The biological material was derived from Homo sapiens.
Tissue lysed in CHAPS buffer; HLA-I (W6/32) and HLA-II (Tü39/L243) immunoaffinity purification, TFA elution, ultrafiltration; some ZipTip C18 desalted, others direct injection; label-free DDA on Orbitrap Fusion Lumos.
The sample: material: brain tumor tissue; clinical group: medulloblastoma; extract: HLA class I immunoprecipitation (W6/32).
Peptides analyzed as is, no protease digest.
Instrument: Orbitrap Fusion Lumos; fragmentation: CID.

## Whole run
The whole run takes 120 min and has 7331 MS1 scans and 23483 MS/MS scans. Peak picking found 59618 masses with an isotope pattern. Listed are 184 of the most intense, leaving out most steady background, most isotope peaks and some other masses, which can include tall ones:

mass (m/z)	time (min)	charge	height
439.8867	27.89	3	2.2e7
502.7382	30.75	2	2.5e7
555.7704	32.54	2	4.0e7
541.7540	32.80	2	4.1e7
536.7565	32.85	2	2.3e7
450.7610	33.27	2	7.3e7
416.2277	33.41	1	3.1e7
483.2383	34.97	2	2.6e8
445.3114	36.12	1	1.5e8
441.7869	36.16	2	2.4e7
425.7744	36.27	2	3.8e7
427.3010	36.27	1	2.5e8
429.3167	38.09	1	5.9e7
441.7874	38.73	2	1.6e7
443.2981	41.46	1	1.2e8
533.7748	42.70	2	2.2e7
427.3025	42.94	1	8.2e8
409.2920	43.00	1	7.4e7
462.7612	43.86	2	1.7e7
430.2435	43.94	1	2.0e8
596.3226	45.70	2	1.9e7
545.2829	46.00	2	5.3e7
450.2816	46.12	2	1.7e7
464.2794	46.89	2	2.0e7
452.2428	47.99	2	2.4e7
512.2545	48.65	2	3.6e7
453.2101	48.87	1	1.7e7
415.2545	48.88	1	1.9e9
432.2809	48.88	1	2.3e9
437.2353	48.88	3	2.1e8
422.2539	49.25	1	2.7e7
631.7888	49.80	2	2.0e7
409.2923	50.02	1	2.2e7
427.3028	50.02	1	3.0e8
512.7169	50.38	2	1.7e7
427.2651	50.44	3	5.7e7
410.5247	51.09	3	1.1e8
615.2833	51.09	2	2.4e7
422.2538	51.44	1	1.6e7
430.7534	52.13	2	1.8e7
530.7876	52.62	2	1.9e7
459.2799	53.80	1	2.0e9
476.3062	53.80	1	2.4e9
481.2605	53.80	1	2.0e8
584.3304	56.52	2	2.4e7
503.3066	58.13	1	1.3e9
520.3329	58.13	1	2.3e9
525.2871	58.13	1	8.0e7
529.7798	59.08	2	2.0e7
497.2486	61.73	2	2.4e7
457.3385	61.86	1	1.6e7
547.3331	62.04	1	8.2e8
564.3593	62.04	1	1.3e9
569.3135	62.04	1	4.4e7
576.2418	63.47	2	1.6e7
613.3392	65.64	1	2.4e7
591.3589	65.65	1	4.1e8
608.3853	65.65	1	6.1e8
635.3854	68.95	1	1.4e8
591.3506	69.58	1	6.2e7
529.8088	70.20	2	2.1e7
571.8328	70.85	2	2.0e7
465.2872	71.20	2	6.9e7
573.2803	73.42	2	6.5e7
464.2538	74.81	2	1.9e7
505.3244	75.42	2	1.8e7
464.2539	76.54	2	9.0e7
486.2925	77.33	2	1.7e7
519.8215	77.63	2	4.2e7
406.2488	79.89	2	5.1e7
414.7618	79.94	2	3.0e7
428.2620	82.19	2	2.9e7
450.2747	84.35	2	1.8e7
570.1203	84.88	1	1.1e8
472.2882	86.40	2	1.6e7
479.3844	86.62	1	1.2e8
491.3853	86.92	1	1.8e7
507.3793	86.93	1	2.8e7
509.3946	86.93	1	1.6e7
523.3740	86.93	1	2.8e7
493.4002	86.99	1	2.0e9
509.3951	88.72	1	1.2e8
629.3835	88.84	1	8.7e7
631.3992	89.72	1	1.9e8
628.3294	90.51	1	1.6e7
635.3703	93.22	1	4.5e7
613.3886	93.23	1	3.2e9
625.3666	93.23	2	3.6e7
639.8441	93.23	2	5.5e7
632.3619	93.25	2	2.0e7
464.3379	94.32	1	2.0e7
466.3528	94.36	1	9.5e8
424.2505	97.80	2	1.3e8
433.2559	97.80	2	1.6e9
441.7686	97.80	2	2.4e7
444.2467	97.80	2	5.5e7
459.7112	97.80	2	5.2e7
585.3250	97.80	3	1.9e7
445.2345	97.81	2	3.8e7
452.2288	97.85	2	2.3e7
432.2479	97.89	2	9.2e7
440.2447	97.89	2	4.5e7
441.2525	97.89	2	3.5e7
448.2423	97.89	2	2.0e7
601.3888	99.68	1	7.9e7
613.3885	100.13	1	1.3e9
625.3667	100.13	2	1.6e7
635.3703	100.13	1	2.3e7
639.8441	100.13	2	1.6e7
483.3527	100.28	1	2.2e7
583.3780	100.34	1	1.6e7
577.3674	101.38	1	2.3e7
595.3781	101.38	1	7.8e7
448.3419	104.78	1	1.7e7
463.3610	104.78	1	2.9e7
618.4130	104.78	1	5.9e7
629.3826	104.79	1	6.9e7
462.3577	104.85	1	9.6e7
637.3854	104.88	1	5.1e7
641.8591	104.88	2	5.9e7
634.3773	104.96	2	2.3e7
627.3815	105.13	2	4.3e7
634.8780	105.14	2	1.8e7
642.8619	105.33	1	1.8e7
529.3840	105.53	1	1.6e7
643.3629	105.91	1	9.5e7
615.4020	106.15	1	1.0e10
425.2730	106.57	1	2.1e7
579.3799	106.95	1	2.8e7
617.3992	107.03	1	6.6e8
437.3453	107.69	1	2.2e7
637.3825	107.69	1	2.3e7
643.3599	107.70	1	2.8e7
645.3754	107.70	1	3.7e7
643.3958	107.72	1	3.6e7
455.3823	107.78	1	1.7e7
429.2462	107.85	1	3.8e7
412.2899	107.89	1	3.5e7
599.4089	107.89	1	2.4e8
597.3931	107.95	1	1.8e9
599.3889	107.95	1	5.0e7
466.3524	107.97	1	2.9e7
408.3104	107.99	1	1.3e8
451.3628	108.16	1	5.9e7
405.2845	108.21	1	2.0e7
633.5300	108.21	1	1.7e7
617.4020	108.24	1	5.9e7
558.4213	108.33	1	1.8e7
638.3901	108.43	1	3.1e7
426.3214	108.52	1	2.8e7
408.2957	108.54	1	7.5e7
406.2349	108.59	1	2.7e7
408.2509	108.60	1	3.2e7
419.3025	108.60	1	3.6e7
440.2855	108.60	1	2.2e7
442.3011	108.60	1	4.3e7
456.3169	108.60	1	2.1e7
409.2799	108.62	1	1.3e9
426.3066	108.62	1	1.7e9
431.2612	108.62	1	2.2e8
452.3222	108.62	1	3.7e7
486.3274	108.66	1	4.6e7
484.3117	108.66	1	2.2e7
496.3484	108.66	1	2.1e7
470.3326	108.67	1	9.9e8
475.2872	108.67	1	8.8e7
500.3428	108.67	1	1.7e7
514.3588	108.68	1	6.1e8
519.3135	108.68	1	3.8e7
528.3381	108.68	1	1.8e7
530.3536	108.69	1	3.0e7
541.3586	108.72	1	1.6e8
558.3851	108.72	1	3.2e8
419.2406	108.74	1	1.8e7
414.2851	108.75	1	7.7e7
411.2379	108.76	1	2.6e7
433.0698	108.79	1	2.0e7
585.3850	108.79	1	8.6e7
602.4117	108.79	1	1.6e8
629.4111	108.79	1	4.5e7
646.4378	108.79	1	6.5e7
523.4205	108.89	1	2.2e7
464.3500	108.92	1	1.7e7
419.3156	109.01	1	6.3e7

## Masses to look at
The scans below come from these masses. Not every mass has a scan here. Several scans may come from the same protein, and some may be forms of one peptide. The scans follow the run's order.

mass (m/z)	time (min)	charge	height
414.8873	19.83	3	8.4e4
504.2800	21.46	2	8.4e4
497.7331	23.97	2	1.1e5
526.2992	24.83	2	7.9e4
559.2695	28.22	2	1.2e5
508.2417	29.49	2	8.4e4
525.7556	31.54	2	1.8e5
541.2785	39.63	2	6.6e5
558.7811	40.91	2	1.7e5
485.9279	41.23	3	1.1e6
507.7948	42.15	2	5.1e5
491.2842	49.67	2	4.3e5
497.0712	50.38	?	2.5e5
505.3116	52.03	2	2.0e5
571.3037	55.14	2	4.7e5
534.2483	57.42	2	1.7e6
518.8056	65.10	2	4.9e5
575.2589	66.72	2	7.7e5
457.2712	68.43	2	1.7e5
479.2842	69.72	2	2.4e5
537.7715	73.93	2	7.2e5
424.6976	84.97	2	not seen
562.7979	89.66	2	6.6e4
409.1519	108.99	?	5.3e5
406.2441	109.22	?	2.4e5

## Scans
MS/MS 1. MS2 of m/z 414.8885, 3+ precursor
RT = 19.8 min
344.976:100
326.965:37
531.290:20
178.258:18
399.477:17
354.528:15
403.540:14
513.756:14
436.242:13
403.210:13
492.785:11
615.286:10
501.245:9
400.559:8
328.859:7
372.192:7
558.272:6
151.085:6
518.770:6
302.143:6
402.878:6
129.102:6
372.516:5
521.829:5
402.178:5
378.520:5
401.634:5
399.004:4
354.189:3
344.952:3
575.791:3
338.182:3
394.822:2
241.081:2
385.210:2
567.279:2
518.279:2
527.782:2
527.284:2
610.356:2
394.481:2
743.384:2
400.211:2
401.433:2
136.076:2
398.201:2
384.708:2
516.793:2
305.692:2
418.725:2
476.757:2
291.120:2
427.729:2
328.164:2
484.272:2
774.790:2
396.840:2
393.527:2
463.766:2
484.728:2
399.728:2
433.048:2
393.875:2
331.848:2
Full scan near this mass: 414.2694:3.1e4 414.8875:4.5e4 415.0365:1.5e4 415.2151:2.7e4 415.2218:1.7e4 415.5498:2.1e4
Identified fragments: y2 338.182; y3 501.245; y4 615.286; y5 743.384; y5²⁺ 372.192; y6²⁺ 436.242; y7²⁺ 492.785; y7³⁺ 328.859; b8²⁺ 531.290; y6-NH3²⁺ 427.729; y7-NH3²⁺ 484.272; b2-H2O 241.081; b5-H2O 610.356; immonium Y 136.076
Call: EEIKKNYRY, confident
Source protein: Centrosomal protein of 41 kDa (CEP41, Q9BYV8)

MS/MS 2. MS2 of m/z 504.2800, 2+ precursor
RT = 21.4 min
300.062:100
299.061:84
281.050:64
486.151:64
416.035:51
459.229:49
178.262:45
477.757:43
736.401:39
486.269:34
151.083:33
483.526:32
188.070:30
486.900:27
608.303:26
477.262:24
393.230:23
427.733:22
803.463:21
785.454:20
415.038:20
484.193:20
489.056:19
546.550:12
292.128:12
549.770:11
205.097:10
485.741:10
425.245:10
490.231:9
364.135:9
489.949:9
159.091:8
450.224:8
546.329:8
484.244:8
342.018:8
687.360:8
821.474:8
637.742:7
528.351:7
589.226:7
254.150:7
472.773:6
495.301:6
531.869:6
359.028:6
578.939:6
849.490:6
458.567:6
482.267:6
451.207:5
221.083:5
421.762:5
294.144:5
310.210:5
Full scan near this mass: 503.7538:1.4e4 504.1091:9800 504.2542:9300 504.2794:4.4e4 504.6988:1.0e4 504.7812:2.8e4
Identified fragments: y1 205.097; y2 292.128; y5 608.303; y6 736.401; y7 849.490; y7²⁺ 425.245; b5 528.351; b8 803.463; b3-H2O 254.150; b8-H2O 785.454; b8-H2O²⁺ 393.230; immonium W 159.091
Call: GTLKKSTSW, confident
Source protein: Triple functional domain protein (TRIO, O75962)

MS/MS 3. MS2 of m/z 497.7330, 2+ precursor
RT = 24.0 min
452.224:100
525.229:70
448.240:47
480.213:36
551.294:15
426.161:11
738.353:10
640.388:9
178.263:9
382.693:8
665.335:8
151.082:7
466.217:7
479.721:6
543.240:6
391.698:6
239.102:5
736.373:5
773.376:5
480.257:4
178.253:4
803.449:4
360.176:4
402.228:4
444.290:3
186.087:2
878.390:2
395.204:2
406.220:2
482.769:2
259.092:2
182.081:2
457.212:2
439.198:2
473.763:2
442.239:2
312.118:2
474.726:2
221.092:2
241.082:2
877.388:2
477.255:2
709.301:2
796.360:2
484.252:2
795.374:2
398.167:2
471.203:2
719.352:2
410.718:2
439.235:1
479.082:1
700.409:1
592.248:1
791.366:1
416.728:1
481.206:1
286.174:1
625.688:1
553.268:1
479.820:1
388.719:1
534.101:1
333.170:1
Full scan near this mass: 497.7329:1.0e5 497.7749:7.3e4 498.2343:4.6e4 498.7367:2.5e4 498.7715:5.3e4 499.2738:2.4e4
Identified fragments: y1 182.081; y2 239.102; y3 395.204; y4 452.224; y5 551.294; y6 665.335; y6²⁺ 333.170; y7 736.373; b2 259.092; b5 543.240; y2-H2O 221.092; y7-NH3 719.352; y7-NH3²⁺ 360.176; b2-H2O 241.082; b3-H2O 312.118; b4-H2O 426.161; b5-H2O 525.229; b7-H2O 738.353; b8-H2O 795.374; b8-NH3 796.360; internal-AN 186.087
Call: EEANVGRGY, confident
Source protein: DDB1- and CUL4-associated factor 10 (DCAF10, Q5QP82)

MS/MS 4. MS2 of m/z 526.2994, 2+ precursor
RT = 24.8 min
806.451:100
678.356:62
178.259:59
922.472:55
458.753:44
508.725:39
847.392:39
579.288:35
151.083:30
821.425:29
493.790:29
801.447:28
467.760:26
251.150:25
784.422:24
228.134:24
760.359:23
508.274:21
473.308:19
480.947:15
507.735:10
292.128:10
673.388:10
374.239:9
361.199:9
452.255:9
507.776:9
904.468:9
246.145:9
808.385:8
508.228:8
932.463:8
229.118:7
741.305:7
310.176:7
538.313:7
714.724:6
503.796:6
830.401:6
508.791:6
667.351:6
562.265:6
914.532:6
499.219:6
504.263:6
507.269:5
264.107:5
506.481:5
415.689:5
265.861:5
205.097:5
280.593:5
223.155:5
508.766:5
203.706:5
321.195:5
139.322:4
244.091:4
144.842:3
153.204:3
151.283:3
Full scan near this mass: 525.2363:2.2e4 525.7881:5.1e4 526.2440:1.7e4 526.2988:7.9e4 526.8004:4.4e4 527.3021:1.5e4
Identified fragments: y2 246.145; y3 374.239; y4 473.308; y6 673.388; y7 801.447; y8 914.532; b2 251.150; b5 579.288; b6 678.356; b7 806.451; b8²⁺ 467.760; y2-H2O 228.134; y2-NH3 229.118; y7-NH3 784.422; b3-H2O 361.199; b5-NH3 562.265; b8-H2O²⁺ 458.753; a2 223.155
Call: HLQAEVKQV, confident
Source protein: Triple functional domain protein (TRIO, O75962) (or a close relative)

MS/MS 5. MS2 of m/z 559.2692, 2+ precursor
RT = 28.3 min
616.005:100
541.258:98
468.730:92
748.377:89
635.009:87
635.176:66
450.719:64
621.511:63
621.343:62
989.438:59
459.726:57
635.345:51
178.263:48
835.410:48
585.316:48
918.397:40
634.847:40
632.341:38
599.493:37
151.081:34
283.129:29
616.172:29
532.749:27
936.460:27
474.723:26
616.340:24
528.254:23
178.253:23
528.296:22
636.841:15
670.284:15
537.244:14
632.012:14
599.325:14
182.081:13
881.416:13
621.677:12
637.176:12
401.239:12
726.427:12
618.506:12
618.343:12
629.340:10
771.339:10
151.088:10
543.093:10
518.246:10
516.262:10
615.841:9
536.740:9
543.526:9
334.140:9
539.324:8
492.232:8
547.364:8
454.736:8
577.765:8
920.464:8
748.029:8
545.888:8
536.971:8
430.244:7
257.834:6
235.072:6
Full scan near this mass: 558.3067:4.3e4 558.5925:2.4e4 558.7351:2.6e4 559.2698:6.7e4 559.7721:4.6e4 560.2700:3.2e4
Identified fragments: y1 182.081; y2 283.129; y5 670.284; y6 771.339; y7 918.397; y8 989.438; b5 585.316; b6 748.377; b7 835.410; b8 936.460; b8²⁺ 468.730; b4-H2O 430.244; b8-H2O²⁺ 459.726
Call: KAFTHYSTY, confident
Source protein: Zinc finger protein 460 (ZNF460, Q14592)

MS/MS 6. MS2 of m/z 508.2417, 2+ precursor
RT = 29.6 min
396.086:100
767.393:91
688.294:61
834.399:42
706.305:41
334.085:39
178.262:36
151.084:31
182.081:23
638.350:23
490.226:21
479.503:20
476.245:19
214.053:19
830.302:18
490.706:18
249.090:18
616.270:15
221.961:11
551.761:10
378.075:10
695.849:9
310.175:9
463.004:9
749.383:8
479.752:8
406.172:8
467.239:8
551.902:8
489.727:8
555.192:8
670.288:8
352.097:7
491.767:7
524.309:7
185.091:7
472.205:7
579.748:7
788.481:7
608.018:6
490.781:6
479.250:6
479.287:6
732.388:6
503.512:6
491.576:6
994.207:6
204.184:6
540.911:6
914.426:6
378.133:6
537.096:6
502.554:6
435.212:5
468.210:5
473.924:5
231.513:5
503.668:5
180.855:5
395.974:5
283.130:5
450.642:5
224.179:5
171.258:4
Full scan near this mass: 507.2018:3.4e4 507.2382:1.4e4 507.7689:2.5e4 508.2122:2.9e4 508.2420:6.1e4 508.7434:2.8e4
Identified fragments: y1 182.081; y2 310.175; y4 524.309; y6 638.350; y7 767.393; y8 914.426; b2 249.090; b3 378.133; b7 706.305; b8 834.399; y7-H2O 749.383; b2-CH4SO 185.091; b7-H2O 688.294; precursor-CH4SO²⁺ 476.245
Call: TM(+15.99)EGGTLKY, confident
Source protein: 1-phosphatidylinositol 4,5-bisphosphate phosphodiesterase gamma-2 (PLCG2, P16885)

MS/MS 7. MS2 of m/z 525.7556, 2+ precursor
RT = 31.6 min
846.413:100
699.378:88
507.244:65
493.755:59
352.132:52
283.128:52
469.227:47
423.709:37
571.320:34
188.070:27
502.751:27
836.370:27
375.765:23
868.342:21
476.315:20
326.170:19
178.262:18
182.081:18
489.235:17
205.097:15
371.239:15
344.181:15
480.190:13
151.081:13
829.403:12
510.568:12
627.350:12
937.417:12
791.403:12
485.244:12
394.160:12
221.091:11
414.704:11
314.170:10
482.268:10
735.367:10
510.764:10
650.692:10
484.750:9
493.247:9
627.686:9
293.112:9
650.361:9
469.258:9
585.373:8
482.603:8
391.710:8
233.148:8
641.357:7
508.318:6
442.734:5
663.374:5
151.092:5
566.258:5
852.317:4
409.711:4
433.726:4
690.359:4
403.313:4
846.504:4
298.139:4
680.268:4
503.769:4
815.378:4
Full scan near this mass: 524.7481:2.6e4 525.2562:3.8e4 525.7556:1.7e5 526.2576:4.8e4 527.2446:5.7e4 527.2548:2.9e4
Identified fragments: y1 205.097; y2 352.132; y3 480.190; y5 680.268; y6 836.370; y7 937.417; b3 371.239; b5 571.320; b6 699.378; b7 846.413; b7²⁺ 423.709; b4-H2O 482.268; b7-H2O²⁺ 414.704; precursor-CH4SO²⁺ 493.755; internal-REAQ 485.244
Call: ITREAQM(+15.99)W, confident
Source protein: Cyclin-I (CCNI, Q14094)

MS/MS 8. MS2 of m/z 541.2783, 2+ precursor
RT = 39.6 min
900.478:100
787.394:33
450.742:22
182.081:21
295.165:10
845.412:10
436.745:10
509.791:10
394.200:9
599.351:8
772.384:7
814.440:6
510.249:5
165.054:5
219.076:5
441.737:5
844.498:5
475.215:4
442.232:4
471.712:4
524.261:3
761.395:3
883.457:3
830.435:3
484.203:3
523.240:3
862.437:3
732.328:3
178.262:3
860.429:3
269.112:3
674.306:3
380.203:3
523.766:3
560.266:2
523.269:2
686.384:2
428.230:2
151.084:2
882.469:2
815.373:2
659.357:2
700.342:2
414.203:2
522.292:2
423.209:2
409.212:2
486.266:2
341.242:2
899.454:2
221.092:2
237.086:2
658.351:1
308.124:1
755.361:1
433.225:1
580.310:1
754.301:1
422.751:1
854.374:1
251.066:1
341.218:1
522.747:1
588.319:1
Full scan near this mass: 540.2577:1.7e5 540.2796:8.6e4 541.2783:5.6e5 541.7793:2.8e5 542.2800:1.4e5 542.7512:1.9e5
Identified fragments: y1 182.081; y2 295.165; y4 522.292; b5 560.266; b6 674.306; b7 787.394; b7²⁺ 394.200; b8 900.478; b8²⁺ 450.742; b8-H2O 882.469; b8-NH3 883.457; b8-H2O²⁺ 441.737; b8-NH3²⁺ 442.232; internal-NLL 341.218
Call: KSDTQNLLY, fairly confident
Source protein: Exostosin-like 3 (EXTL3, O43909)
Apparently also in the isolation window: RSLEISQSY/2 at m/z 541.78, with y2 269.112; y4 484.203; b4 486.266; b5 599.351; b6 686.384; b7 814.440

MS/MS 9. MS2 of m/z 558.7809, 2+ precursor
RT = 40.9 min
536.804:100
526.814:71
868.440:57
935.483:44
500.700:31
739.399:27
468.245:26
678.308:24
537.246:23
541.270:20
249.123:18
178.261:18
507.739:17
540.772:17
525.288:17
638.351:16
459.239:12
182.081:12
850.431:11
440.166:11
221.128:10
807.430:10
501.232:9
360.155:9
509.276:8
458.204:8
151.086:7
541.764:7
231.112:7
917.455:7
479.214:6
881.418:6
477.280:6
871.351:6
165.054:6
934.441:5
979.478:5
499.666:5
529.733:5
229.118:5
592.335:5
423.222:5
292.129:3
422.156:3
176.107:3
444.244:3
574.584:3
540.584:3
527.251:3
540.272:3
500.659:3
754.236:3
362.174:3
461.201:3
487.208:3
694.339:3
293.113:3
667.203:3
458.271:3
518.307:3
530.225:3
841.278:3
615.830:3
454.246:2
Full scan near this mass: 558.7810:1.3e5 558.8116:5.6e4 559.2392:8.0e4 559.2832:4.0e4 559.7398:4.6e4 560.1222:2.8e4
Identified fragments: y1 182.081; y3 423.222; y5 638.351; y6 739.399; y7 868.440; b2 249.123; b4 479.214; b6 694.339; b7 807.430; b8 935.483; b8²⁺ 468.245; y2-H2O 292.129; y2-NH3 293.113; y7-H2O 850.431; b2-H2O 231.112; b3-H2O 360.155; b4-H2O 461.201; b8-H2O²⁺ 459.239; a2 221.128
Call: FTETSKLQY, confident
Source protein: Cyclin-dependent kinase-like 1 (CDKL1, Q00532)

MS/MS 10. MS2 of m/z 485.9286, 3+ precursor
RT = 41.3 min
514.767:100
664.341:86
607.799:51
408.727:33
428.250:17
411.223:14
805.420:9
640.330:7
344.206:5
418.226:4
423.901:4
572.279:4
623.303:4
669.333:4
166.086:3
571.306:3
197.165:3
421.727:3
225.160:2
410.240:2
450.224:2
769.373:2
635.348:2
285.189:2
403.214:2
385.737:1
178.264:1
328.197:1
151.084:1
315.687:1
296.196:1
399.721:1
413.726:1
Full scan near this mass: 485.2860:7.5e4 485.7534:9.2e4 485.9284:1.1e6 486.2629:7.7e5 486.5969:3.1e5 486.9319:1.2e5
Identified fragments: y5²⁺ 344.206; y6²⁺ 408.727; y8²⁺ 514.767; y9²⁺ 572.279; y10²⁺ 607.799; y11²⁺ 664.341; b4 428.250; b6 640.330; b7 769.373; y4-NH3 571.306; y6-H2O²⁺ 399.721; b2-NH3 225.160; b3-NH3 296.196; b4-H2O 410.240; b4-NH3 411.223; b6-NH3 623.303
Call: KLADPDEVARRW, confident
Source protein: Protein C-ets-2 (ETS2, P15036)

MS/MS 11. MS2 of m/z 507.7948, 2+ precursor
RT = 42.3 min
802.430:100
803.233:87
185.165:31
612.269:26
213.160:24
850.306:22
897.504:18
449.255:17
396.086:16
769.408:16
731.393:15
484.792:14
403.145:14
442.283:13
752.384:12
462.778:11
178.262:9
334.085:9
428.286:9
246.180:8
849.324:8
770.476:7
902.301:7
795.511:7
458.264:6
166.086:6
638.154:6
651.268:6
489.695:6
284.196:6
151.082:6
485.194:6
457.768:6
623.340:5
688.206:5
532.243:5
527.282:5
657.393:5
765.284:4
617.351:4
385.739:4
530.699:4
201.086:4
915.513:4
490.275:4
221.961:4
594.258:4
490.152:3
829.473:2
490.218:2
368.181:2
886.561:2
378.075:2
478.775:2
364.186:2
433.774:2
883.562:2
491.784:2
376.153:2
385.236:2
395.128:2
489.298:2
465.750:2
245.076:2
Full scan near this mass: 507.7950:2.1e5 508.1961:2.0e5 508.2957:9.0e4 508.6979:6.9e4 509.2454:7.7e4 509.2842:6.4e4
Identified fragments: y2 246.180; y5 617.351; y6 731.393; y7 802.430; y8 915.513; y8²⁺ 458.264; b2 213.160; b3 284.196; b5 527.282; b7 769.408; b8 897.504; b8²⁺ 449.255; b6-NH3 623.340; b7-NH3 752.384; a2 185.165
Call: VIANEIEKV, confident
Source protein: Apolipoprotein L4 (APOL4, Q9BPW4)
Apparently also in the isolation window: SADEPM(+15.99)TTF/2 at m/z 507.71, with y1 166.086; y3 368.181; b4 403.145; y5 612.269; b8 849.324

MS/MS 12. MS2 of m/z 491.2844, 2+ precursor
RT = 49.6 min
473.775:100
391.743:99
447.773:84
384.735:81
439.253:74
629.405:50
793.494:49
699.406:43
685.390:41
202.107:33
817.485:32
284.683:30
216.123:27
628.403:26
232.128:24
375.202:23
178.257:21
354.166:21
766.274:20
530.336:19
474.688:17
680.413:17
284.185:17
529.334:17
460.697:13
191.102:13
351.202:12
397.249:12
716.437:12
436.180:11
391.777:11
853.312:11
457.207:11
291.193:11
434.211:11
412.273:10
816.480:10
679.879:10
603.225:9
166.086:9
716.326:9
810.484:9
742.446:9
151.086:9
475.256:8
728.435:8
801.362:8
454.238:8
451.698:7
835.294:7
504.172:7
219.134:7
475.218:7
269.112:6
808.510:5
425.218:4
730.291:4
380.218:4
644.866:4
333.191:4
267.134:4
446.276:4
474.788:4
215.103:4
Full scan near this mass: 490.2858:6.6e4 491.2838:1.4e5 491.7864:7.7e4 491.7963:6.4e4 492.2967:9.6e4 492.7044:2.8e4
Identified fragments: y1 166.086; y2 267.134; y3 354.166; b5 529.334; b6 628.403; b8 816.480
Call: KSLTVVSTF, fairly confident
Source protein: Integrin alpha-10 (ITGA10, O75578)

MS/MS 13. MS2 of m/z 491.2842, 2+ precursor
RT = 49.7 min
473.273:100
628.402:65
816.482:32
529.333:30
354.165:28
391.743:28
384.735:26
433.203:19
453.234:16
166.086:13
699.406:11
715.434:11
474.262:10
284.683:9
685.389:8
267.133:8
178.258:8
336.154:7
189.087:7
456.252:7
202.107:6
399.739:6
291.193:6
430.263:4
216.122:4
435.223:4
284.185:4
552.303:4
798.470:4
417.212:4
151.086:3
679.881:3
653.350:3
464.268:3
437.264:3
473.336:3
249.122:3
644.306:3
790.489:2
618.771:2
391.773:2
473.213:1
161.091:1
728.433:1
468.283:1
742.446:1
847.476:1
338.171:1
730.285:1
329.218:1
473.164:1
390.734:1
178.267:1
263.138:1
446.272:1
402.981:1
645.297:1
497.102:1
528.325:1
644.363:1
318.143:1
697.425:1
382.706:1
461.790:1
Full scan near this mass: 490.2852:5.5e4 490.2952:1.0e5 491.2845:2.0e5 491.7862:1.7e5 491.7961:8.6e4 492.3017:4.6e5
The same precursor as scan 12 and at about the same time. The peaks in common include that scan's b5, b6, b8, y1, y2 and y3.
Identified fragments: y1 166.086; y2 267.133; y3 354.165; y4 453.234; y5 552.303; y6 653.350; b3 329.218; b4 430.263; b5 529.333; b6 628.402; b7 715.434; b8 816.482; y2-H2O 249.122; y3-H2O 336.154; y4-H2O 435.223; b7-H2O 697.425; b8-H2O 798.470; b8-H2O²⁺ 399.739; internal-ST-CO 161.091; internal-ST 189.087
Call: KSLTVVSTF, confident
Source protein: Integrin alpha-10 (ITGA10, O75578)

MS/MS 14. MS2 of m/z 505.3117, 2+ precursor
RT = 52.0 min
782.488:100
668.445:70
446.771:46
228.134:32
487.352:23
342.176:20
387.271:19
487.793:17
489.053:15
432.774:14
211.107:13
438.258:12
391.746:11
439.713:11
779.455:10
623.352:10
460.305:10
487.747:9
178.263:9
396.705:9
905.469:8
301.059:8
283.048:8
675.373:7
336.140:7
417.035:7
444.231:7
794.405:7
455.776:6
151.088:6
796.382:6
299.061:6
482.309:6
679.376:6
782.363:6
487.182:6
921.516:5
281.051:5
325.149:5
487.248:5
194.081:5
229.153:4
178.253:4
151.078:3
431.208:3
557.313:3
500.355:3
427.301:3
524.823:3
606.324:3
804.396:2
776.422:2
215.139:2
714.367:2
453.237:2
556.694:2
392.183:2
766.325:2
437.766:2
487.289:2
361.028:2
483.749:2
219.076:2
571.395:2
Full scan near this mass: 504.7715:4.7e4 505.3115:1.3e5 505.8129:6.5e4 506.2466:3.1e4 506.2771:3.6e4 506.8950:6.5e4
Identified fragments: y3 387.271; y4 500.355; y5 571.395; y6 668.445; y7 782.488; y7²⁺ 391.746; y8²⁺ 455.776; b2 228.134; b3 342.176; b6 623.352; b7 779.455; b8²⁺ 446.771; b2-NH3 211.107; b3-NH3 325.149; b6-NH3 606.324; b8-H2O²⁺ 437.766; b8-NH3²⁺ 438.258
Call: VQNPALRLV, confident
Source protein: Stalled ribosome sensor GCN1 (GCN1, Q92616)

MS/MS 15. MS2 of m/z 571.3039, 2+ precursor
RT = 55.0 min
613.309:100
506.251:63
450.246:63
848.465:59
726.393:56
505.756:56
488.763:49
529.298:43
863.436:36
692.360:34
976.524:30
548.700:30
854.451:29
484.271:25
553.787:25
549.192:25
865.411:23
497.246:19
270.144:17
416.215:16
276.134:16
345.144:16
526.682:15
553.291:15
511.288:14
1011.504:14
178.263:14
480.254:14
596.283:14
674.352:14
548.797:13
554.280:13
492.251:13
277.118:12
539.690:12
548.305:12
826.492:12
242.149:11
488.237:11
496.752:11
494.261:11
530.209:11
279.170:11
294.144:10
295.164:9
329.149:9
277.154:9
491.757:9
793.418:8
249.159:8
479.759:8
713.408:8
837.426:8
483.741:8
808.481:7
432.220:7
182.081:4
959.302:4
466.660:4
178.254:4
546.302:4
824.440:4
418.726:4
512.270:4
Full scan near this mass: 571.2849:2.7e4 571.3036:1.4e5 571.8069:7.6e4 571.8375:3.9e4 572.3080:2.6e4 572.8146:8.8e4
Identified fragments: y2 294.144; y3 450.246; y4 613.309; y5 726.393; y6 854.451; y7²⁺ 484.271; b4 416.215; b5 529.298; b6 692.360; b7 848.465; b8 976.524; b8²⁺ 488.763; y2-H2O 276.134; y2-NH3 277.118; y4-NH3 596.283; y6-NH3 837.426; b3-H2O 270.144; b5-H2O 511.288; b5-NH3 512.270; b6-H2O 674.352; b8-H2O²⁺ 479.759; b8-NH3²⁺ 480.254; internal-LQ 242.149; internal-LY-CO 249.159; internal-LY 277.154
Call: SSLQLYRQF, confident
Source protein: Centrosomal protein of 68 kDa (CEP68, Q76N32)

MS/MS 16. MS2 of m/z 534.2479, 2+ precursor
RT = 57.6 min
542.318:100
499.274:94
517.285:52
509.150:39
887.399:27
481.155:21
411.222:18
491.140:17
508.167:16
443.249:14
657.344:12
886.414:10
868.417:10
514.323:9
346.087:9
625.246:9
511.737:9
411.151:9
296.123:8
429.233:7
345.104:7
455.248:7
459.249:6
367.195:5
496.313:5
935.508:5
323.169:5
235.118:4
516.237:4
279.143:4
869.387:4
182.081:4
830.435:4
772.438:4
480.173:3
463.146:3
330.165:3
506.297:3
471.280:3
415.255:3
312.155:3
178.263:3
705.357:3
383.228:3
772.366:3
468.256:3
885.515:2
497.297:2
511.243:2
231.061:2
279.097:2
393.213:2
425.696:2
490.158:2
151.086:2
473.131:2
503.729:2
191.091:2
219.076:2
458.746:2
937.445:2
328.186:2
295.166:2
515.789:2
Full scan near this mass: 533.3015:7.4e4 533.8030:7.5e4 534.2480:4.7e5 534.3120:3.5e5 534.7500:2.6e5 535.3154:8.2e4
Identified fragments: y1 182.081; y2 296.123; y3 411.151; y5 625.246; b3 330.165; b4 443.249; b5 542.318; b6 657.344; b7 772.366; b8 886.414; y2-NH3 279.097; y4-H2O 508.167; y4-NH3 509.150; b3-H2O 312.155; b8-NH3 869.387; a4 415.255; a5 514.323; internal-DLV 328.186; internal-DDN 345.104; internal-TDLV 429.233
Call: LTDLVDDNY, confident
Source protein: Pre-mRNA-processing-splicing factor 8 (PRPF8, Q6P2Q9)

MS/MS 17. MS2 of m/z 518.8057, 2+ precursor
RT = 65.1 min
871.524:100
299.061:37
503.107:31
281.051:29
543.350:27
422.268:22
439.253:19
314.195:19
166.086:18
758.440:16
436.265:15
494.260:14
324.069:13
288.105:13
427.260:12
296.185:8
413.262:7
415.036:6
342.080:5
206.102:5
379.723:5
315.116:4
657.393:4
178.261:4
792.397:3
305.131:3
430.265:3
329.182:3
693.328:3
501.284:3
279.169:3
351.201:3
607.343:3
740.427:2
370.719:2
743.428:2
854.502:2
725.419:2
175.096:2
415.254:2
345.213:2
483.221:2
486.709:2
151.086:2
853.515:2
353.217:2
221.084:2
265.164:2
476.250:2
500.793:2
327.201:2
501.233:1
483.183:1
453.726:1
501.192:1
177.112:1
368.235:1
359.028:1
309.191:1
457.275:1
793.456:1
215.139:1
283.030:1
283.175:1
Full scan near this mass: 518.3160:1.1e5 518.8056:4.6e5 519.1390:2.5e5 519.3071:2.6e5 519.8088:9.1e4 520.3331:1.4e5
Identified fragments: y1 166.086; y2 279.169; y4 494.260; y5 607.343; b4 430.265; b5 543.350; b6 657.393; b7 758.440; b7²⁺ 379.723; b8 871.524; b8²⁺ 436.265; y4-H2O 476.250; b7-H2O 740.427; b7-H2O²⁺ 370.719; b8-H2O 853.515; b8-NH3 854.502; b8-H2O²⁺ 427.260; internal-TL 215.139; internal-INT 329.182; internal-STLI 415.254
Call: KSTLINTLF, confident
Source protein: Septin-9 (SEPTIN9, Q9UHD8)

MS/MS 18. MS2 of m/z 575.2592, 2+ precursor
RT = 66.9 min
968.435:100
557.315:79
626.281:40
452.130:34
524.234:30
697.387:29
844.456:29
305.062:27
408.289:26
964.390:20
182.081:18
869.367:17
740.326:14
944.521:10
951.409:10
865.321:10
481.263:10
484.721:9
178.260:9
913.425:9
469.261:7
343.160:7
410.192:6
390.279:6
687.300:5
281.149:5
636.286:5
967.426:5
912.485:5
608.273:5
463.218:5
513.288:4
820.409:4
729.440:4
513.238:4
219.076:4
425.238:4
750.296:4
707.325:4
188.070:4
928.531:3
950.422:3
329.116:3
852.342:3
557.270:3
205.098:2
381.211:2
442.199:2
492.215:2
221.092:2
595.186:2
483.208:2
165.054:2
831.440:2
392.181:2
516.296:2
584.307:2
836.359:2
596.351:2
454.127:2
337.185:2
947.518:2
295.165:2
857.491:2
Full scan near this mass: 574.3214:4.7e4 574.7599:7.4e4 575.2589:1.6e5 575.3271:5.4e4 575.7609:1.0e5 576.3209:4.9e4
Identified fragments: y1 182.081; y2 281.149; y3 410.192; y4 524.234; y5 687.300; b4 463.218; b5 626.281; b6 740.326; b7 869.367; b8 968.435; y3-H2O 392.181; b5-H2O 608.273; b7-NH3 852.342; b8-H2O 950.422; b8-NH3 951.409; internal-NEV 343.160
Call: FSDLYNEVY, confident
Source protein: Spermine oxidase (SMOX, Q9NWM0)

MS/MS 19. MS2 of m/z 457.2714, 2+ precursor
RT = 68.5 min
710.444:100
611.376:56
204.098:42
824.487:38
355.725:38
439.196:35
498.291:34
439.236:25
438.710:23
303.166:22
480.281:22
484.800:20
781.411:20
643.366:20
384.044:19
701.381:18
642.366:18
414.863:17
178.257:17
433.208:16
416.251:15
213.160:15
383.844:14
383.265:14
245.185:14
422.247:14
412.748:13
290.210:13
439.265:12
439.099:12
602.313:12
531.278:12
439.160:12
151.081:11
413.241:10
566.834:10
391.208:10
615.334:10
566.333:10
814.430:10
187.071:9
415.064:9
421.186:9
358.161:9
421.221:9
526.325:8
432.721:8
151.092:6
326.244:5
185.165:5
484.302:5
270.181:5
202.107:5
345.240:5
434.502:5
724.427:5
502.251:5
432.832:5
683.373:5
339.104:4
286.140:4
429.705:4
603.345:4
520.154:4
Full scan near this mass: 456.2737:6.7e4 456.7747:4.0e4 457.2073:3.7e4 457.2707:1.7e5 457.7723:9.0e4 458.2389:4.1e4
Identified fragments: y2 204.098; y3 303.166; y4 416.251; y5 531.278; y6 602.313; y7 701.381; b2 213.160; b4 383.265; b5 498.291; b6 611.376; b7 710.444; b8 824.487; y2-NH3 187.071; y3-NH3 286.140; y7-H2O 683.373; b5-H2O 480.281; a2 185.165
Call: VLVADLVNA, confident
Source protein: E3 ubiquitin-protein ligase XIAP (XIAP, P98170)

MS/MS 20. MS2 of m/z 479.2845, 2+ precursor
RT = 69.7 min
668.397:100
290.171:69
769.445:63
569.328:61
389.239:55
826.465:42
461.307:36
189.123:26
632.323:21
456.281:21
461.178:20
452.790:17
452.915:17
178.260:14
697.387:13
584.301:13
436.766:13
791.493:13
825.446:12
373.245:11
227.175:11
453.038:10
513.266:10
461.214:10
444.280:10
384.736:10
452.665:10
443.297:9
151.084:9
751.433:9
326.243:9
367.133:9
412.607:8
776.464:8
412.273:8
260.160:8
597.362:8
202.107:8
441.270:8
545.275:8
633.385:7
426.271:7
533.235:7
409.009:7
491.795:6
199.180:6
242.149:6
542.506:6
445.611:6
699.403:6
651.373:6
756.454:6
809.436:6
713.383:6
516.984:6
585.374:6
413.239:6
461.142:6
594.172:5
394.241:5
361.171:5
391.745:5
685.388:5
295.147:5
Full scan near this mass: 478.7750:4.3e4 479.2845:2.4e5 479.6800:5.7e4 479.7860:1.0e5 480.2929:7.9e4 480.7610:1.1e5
Identified fragments: y2 189.123; y3 290.171; y4 389.239; y6 632.323; b2 227.175; b3 326.243; b4 441.270; b5 569.328; b6 668.397; b7 769.445; b8 826.465; y7-H2O 713.383; b6-NH3 651.373; b7-H2O 751.433; b8-NH3 809.436; a2 199.180
Call: ILVDQVTGI, confident
Source protein: ELAV-like protein 2 (ELAVL2, Q12926)

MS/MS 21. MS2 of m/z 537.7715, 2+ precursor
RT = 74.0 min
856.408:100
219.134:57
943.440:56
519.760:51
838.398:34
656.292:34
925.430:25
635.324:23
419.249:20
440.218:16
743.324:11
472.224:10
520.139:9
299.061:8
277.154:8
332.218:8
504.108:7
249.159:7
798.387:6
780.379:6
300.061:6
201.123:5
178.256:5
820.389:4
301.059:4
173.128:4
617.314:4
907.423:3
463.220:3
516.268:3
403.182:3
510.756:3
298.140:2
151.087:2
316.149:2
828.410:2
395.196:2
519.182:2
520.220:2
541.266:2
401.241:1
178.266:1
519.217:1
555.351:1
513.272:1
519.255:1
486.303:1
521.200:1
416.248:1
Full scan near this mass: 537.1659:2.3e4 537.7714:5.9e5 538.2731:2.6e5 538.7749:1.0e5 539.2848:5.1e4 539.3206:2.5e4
Identified fragments: y2 219.134; y3 332.218; y4 419.249; y6 635.324; y7 798.387; b2 277.154; b3 440.218; b4 541.266; b5 656.292; b6 743.324; b7 856.408; b8 943.440; y2-H2O 201.123; y4-H2O 401.241; y5-H2O 516.268; y6-H2O 617.314; y7-H2O 780.379; b7-H2O 838.398; b8-H2O 925.430; a2 249.159; a4 513.272; a7 828.410; internal-DSI-H2O 298.140; internal-DSI 316.149; internal-DSIS 403.182
Call: YLYTDSISL, confident
Source protein: RCC1 and BTB domain-containing protein 2 (RCBTB2, O95199)

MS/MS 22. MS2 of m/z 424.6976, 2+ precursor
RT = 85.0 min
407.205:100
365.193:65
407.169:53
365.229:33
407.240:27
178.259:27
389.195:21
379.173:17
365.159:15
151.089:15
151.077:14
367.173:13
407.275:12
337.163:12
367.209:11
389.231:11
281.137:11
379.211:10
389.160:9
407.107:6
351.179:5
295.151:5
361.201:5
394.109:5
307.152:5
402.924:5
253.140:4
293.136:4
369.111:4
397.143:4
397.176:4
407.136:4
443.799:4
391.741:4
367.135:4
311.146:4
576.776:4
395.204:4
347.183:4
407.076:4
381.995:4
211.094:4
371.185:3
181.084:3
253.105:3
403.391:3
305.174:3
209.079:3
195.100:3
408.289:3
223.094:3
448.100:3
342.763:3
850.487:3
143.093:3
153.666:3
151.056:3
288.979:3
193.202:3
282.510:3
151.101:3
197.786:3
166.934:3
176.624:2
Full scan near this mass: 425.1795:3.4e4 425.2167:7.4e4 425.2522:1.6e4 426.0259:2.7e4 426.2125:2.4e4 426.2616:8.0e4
Identified fragments: none made
Call: no confident match

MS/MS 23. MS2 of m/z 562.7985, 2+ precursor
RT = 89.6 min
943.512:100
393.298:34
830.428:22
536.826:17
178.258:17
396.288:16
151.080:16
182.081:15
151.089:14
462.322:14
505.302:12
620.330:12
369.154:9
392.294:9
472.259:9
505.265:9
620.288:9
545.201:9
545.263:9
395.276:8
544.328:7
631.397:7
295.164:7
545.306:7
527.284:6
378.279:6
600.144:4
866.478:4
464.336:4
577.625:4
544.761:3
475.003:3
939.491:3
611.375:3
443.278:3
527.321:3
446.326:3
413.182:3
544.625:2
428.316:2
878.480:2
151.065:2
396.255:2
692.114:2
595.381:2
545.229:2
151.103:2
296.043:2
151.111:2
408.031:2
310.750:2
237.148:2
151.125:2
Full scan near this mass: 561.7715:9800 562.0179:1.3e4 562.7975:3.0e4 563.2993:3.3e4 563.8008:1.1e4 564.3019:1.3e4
Identified fragments: y1 182.081; y2 295.164; y4 505.302; y5 620.330; b4 505.265; b5 620.288; b7 830.428; b8 943.512
Call: YIDIDPLLY, fairly confident
Source protein: C2 domain-containing protein 5 (C2CD5, Q86YS7)

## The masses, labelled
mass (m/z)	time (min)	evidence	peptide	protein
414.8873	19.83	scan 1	EEIKKNYRY	CEP41
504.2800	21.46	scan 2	GTLKKSTSW	TRIO
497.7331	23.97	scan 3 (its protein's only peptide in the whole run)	EEANVGRGY	DCAF10 (rests on one peptide)
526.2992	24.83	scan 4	HLQAEVKQV	TRIO (or a close relative)
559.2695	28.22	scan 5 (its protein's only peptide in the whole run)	KAFTHYSTY	ZNF460 (rests on one peptide)
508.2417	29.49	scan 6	TM(+15.99)EGGTLKY	PLCG2
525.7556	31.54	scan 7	ITREAQM(+15.99)W	CCNI
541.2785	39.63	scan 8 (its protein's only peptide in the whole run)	KSDTQNLLY	EXTL3 (rests on one peptide)
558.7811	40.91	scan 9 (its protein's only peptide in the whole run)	FTETSKLQY	CDKL1 (rests on one peptide)
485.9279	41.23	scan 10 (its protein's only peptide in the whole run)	KLADPDEVARRW	ETS2 (rests on one peptide)
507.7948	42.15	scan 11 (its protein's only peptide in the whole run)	VIANEIEKV	APOL4 (rests on one peptide)
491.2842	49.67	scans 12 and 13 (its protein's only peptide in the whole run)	KSLTVVSTF	ITGA10 (rests on one peptide)
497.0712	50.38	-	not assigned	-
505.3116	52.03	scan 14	VQNPALRLV	GCN1
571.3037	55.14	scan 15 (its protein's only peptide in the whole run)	SSLQLYRQF	CEP68 (rests on one peptide)
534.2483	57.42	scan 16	LTDLVDDNY	PRPF8
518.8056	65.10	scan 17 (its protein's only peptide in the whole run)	KSTLINTLF	SEPTIN9 (rests on one peptide)
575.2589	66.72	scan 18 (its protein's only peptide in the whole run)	FSDLYNEVY	SMOX (rests on one peptide)
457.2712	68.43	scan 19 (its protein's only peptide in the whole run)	VLVADLVNA	XIAP (rests on one peptide)
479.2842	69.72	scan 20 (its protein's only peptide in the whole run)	ILVDQVTGI	ELAVL2 (rests on one peptide)
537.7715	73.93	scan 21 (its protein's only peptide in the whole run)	YLYTDSISL	RCBTB2 (rests on one peptide)
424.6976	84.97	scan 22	not assigned	-
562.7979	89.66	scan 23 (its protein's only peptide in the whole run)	YIDIDPLLY	C2CD5 (rests on one peptide)
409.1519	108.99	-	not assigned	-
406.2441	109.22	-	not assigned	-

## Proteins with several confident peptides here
- Scans 2 and 4: 2 peptides of Triple functional domain protein (TRIO, O75962). These scans cover residues 911-919 and 2624-2632 of its 3097 residues. 1 of the peptides could also come from a close relative.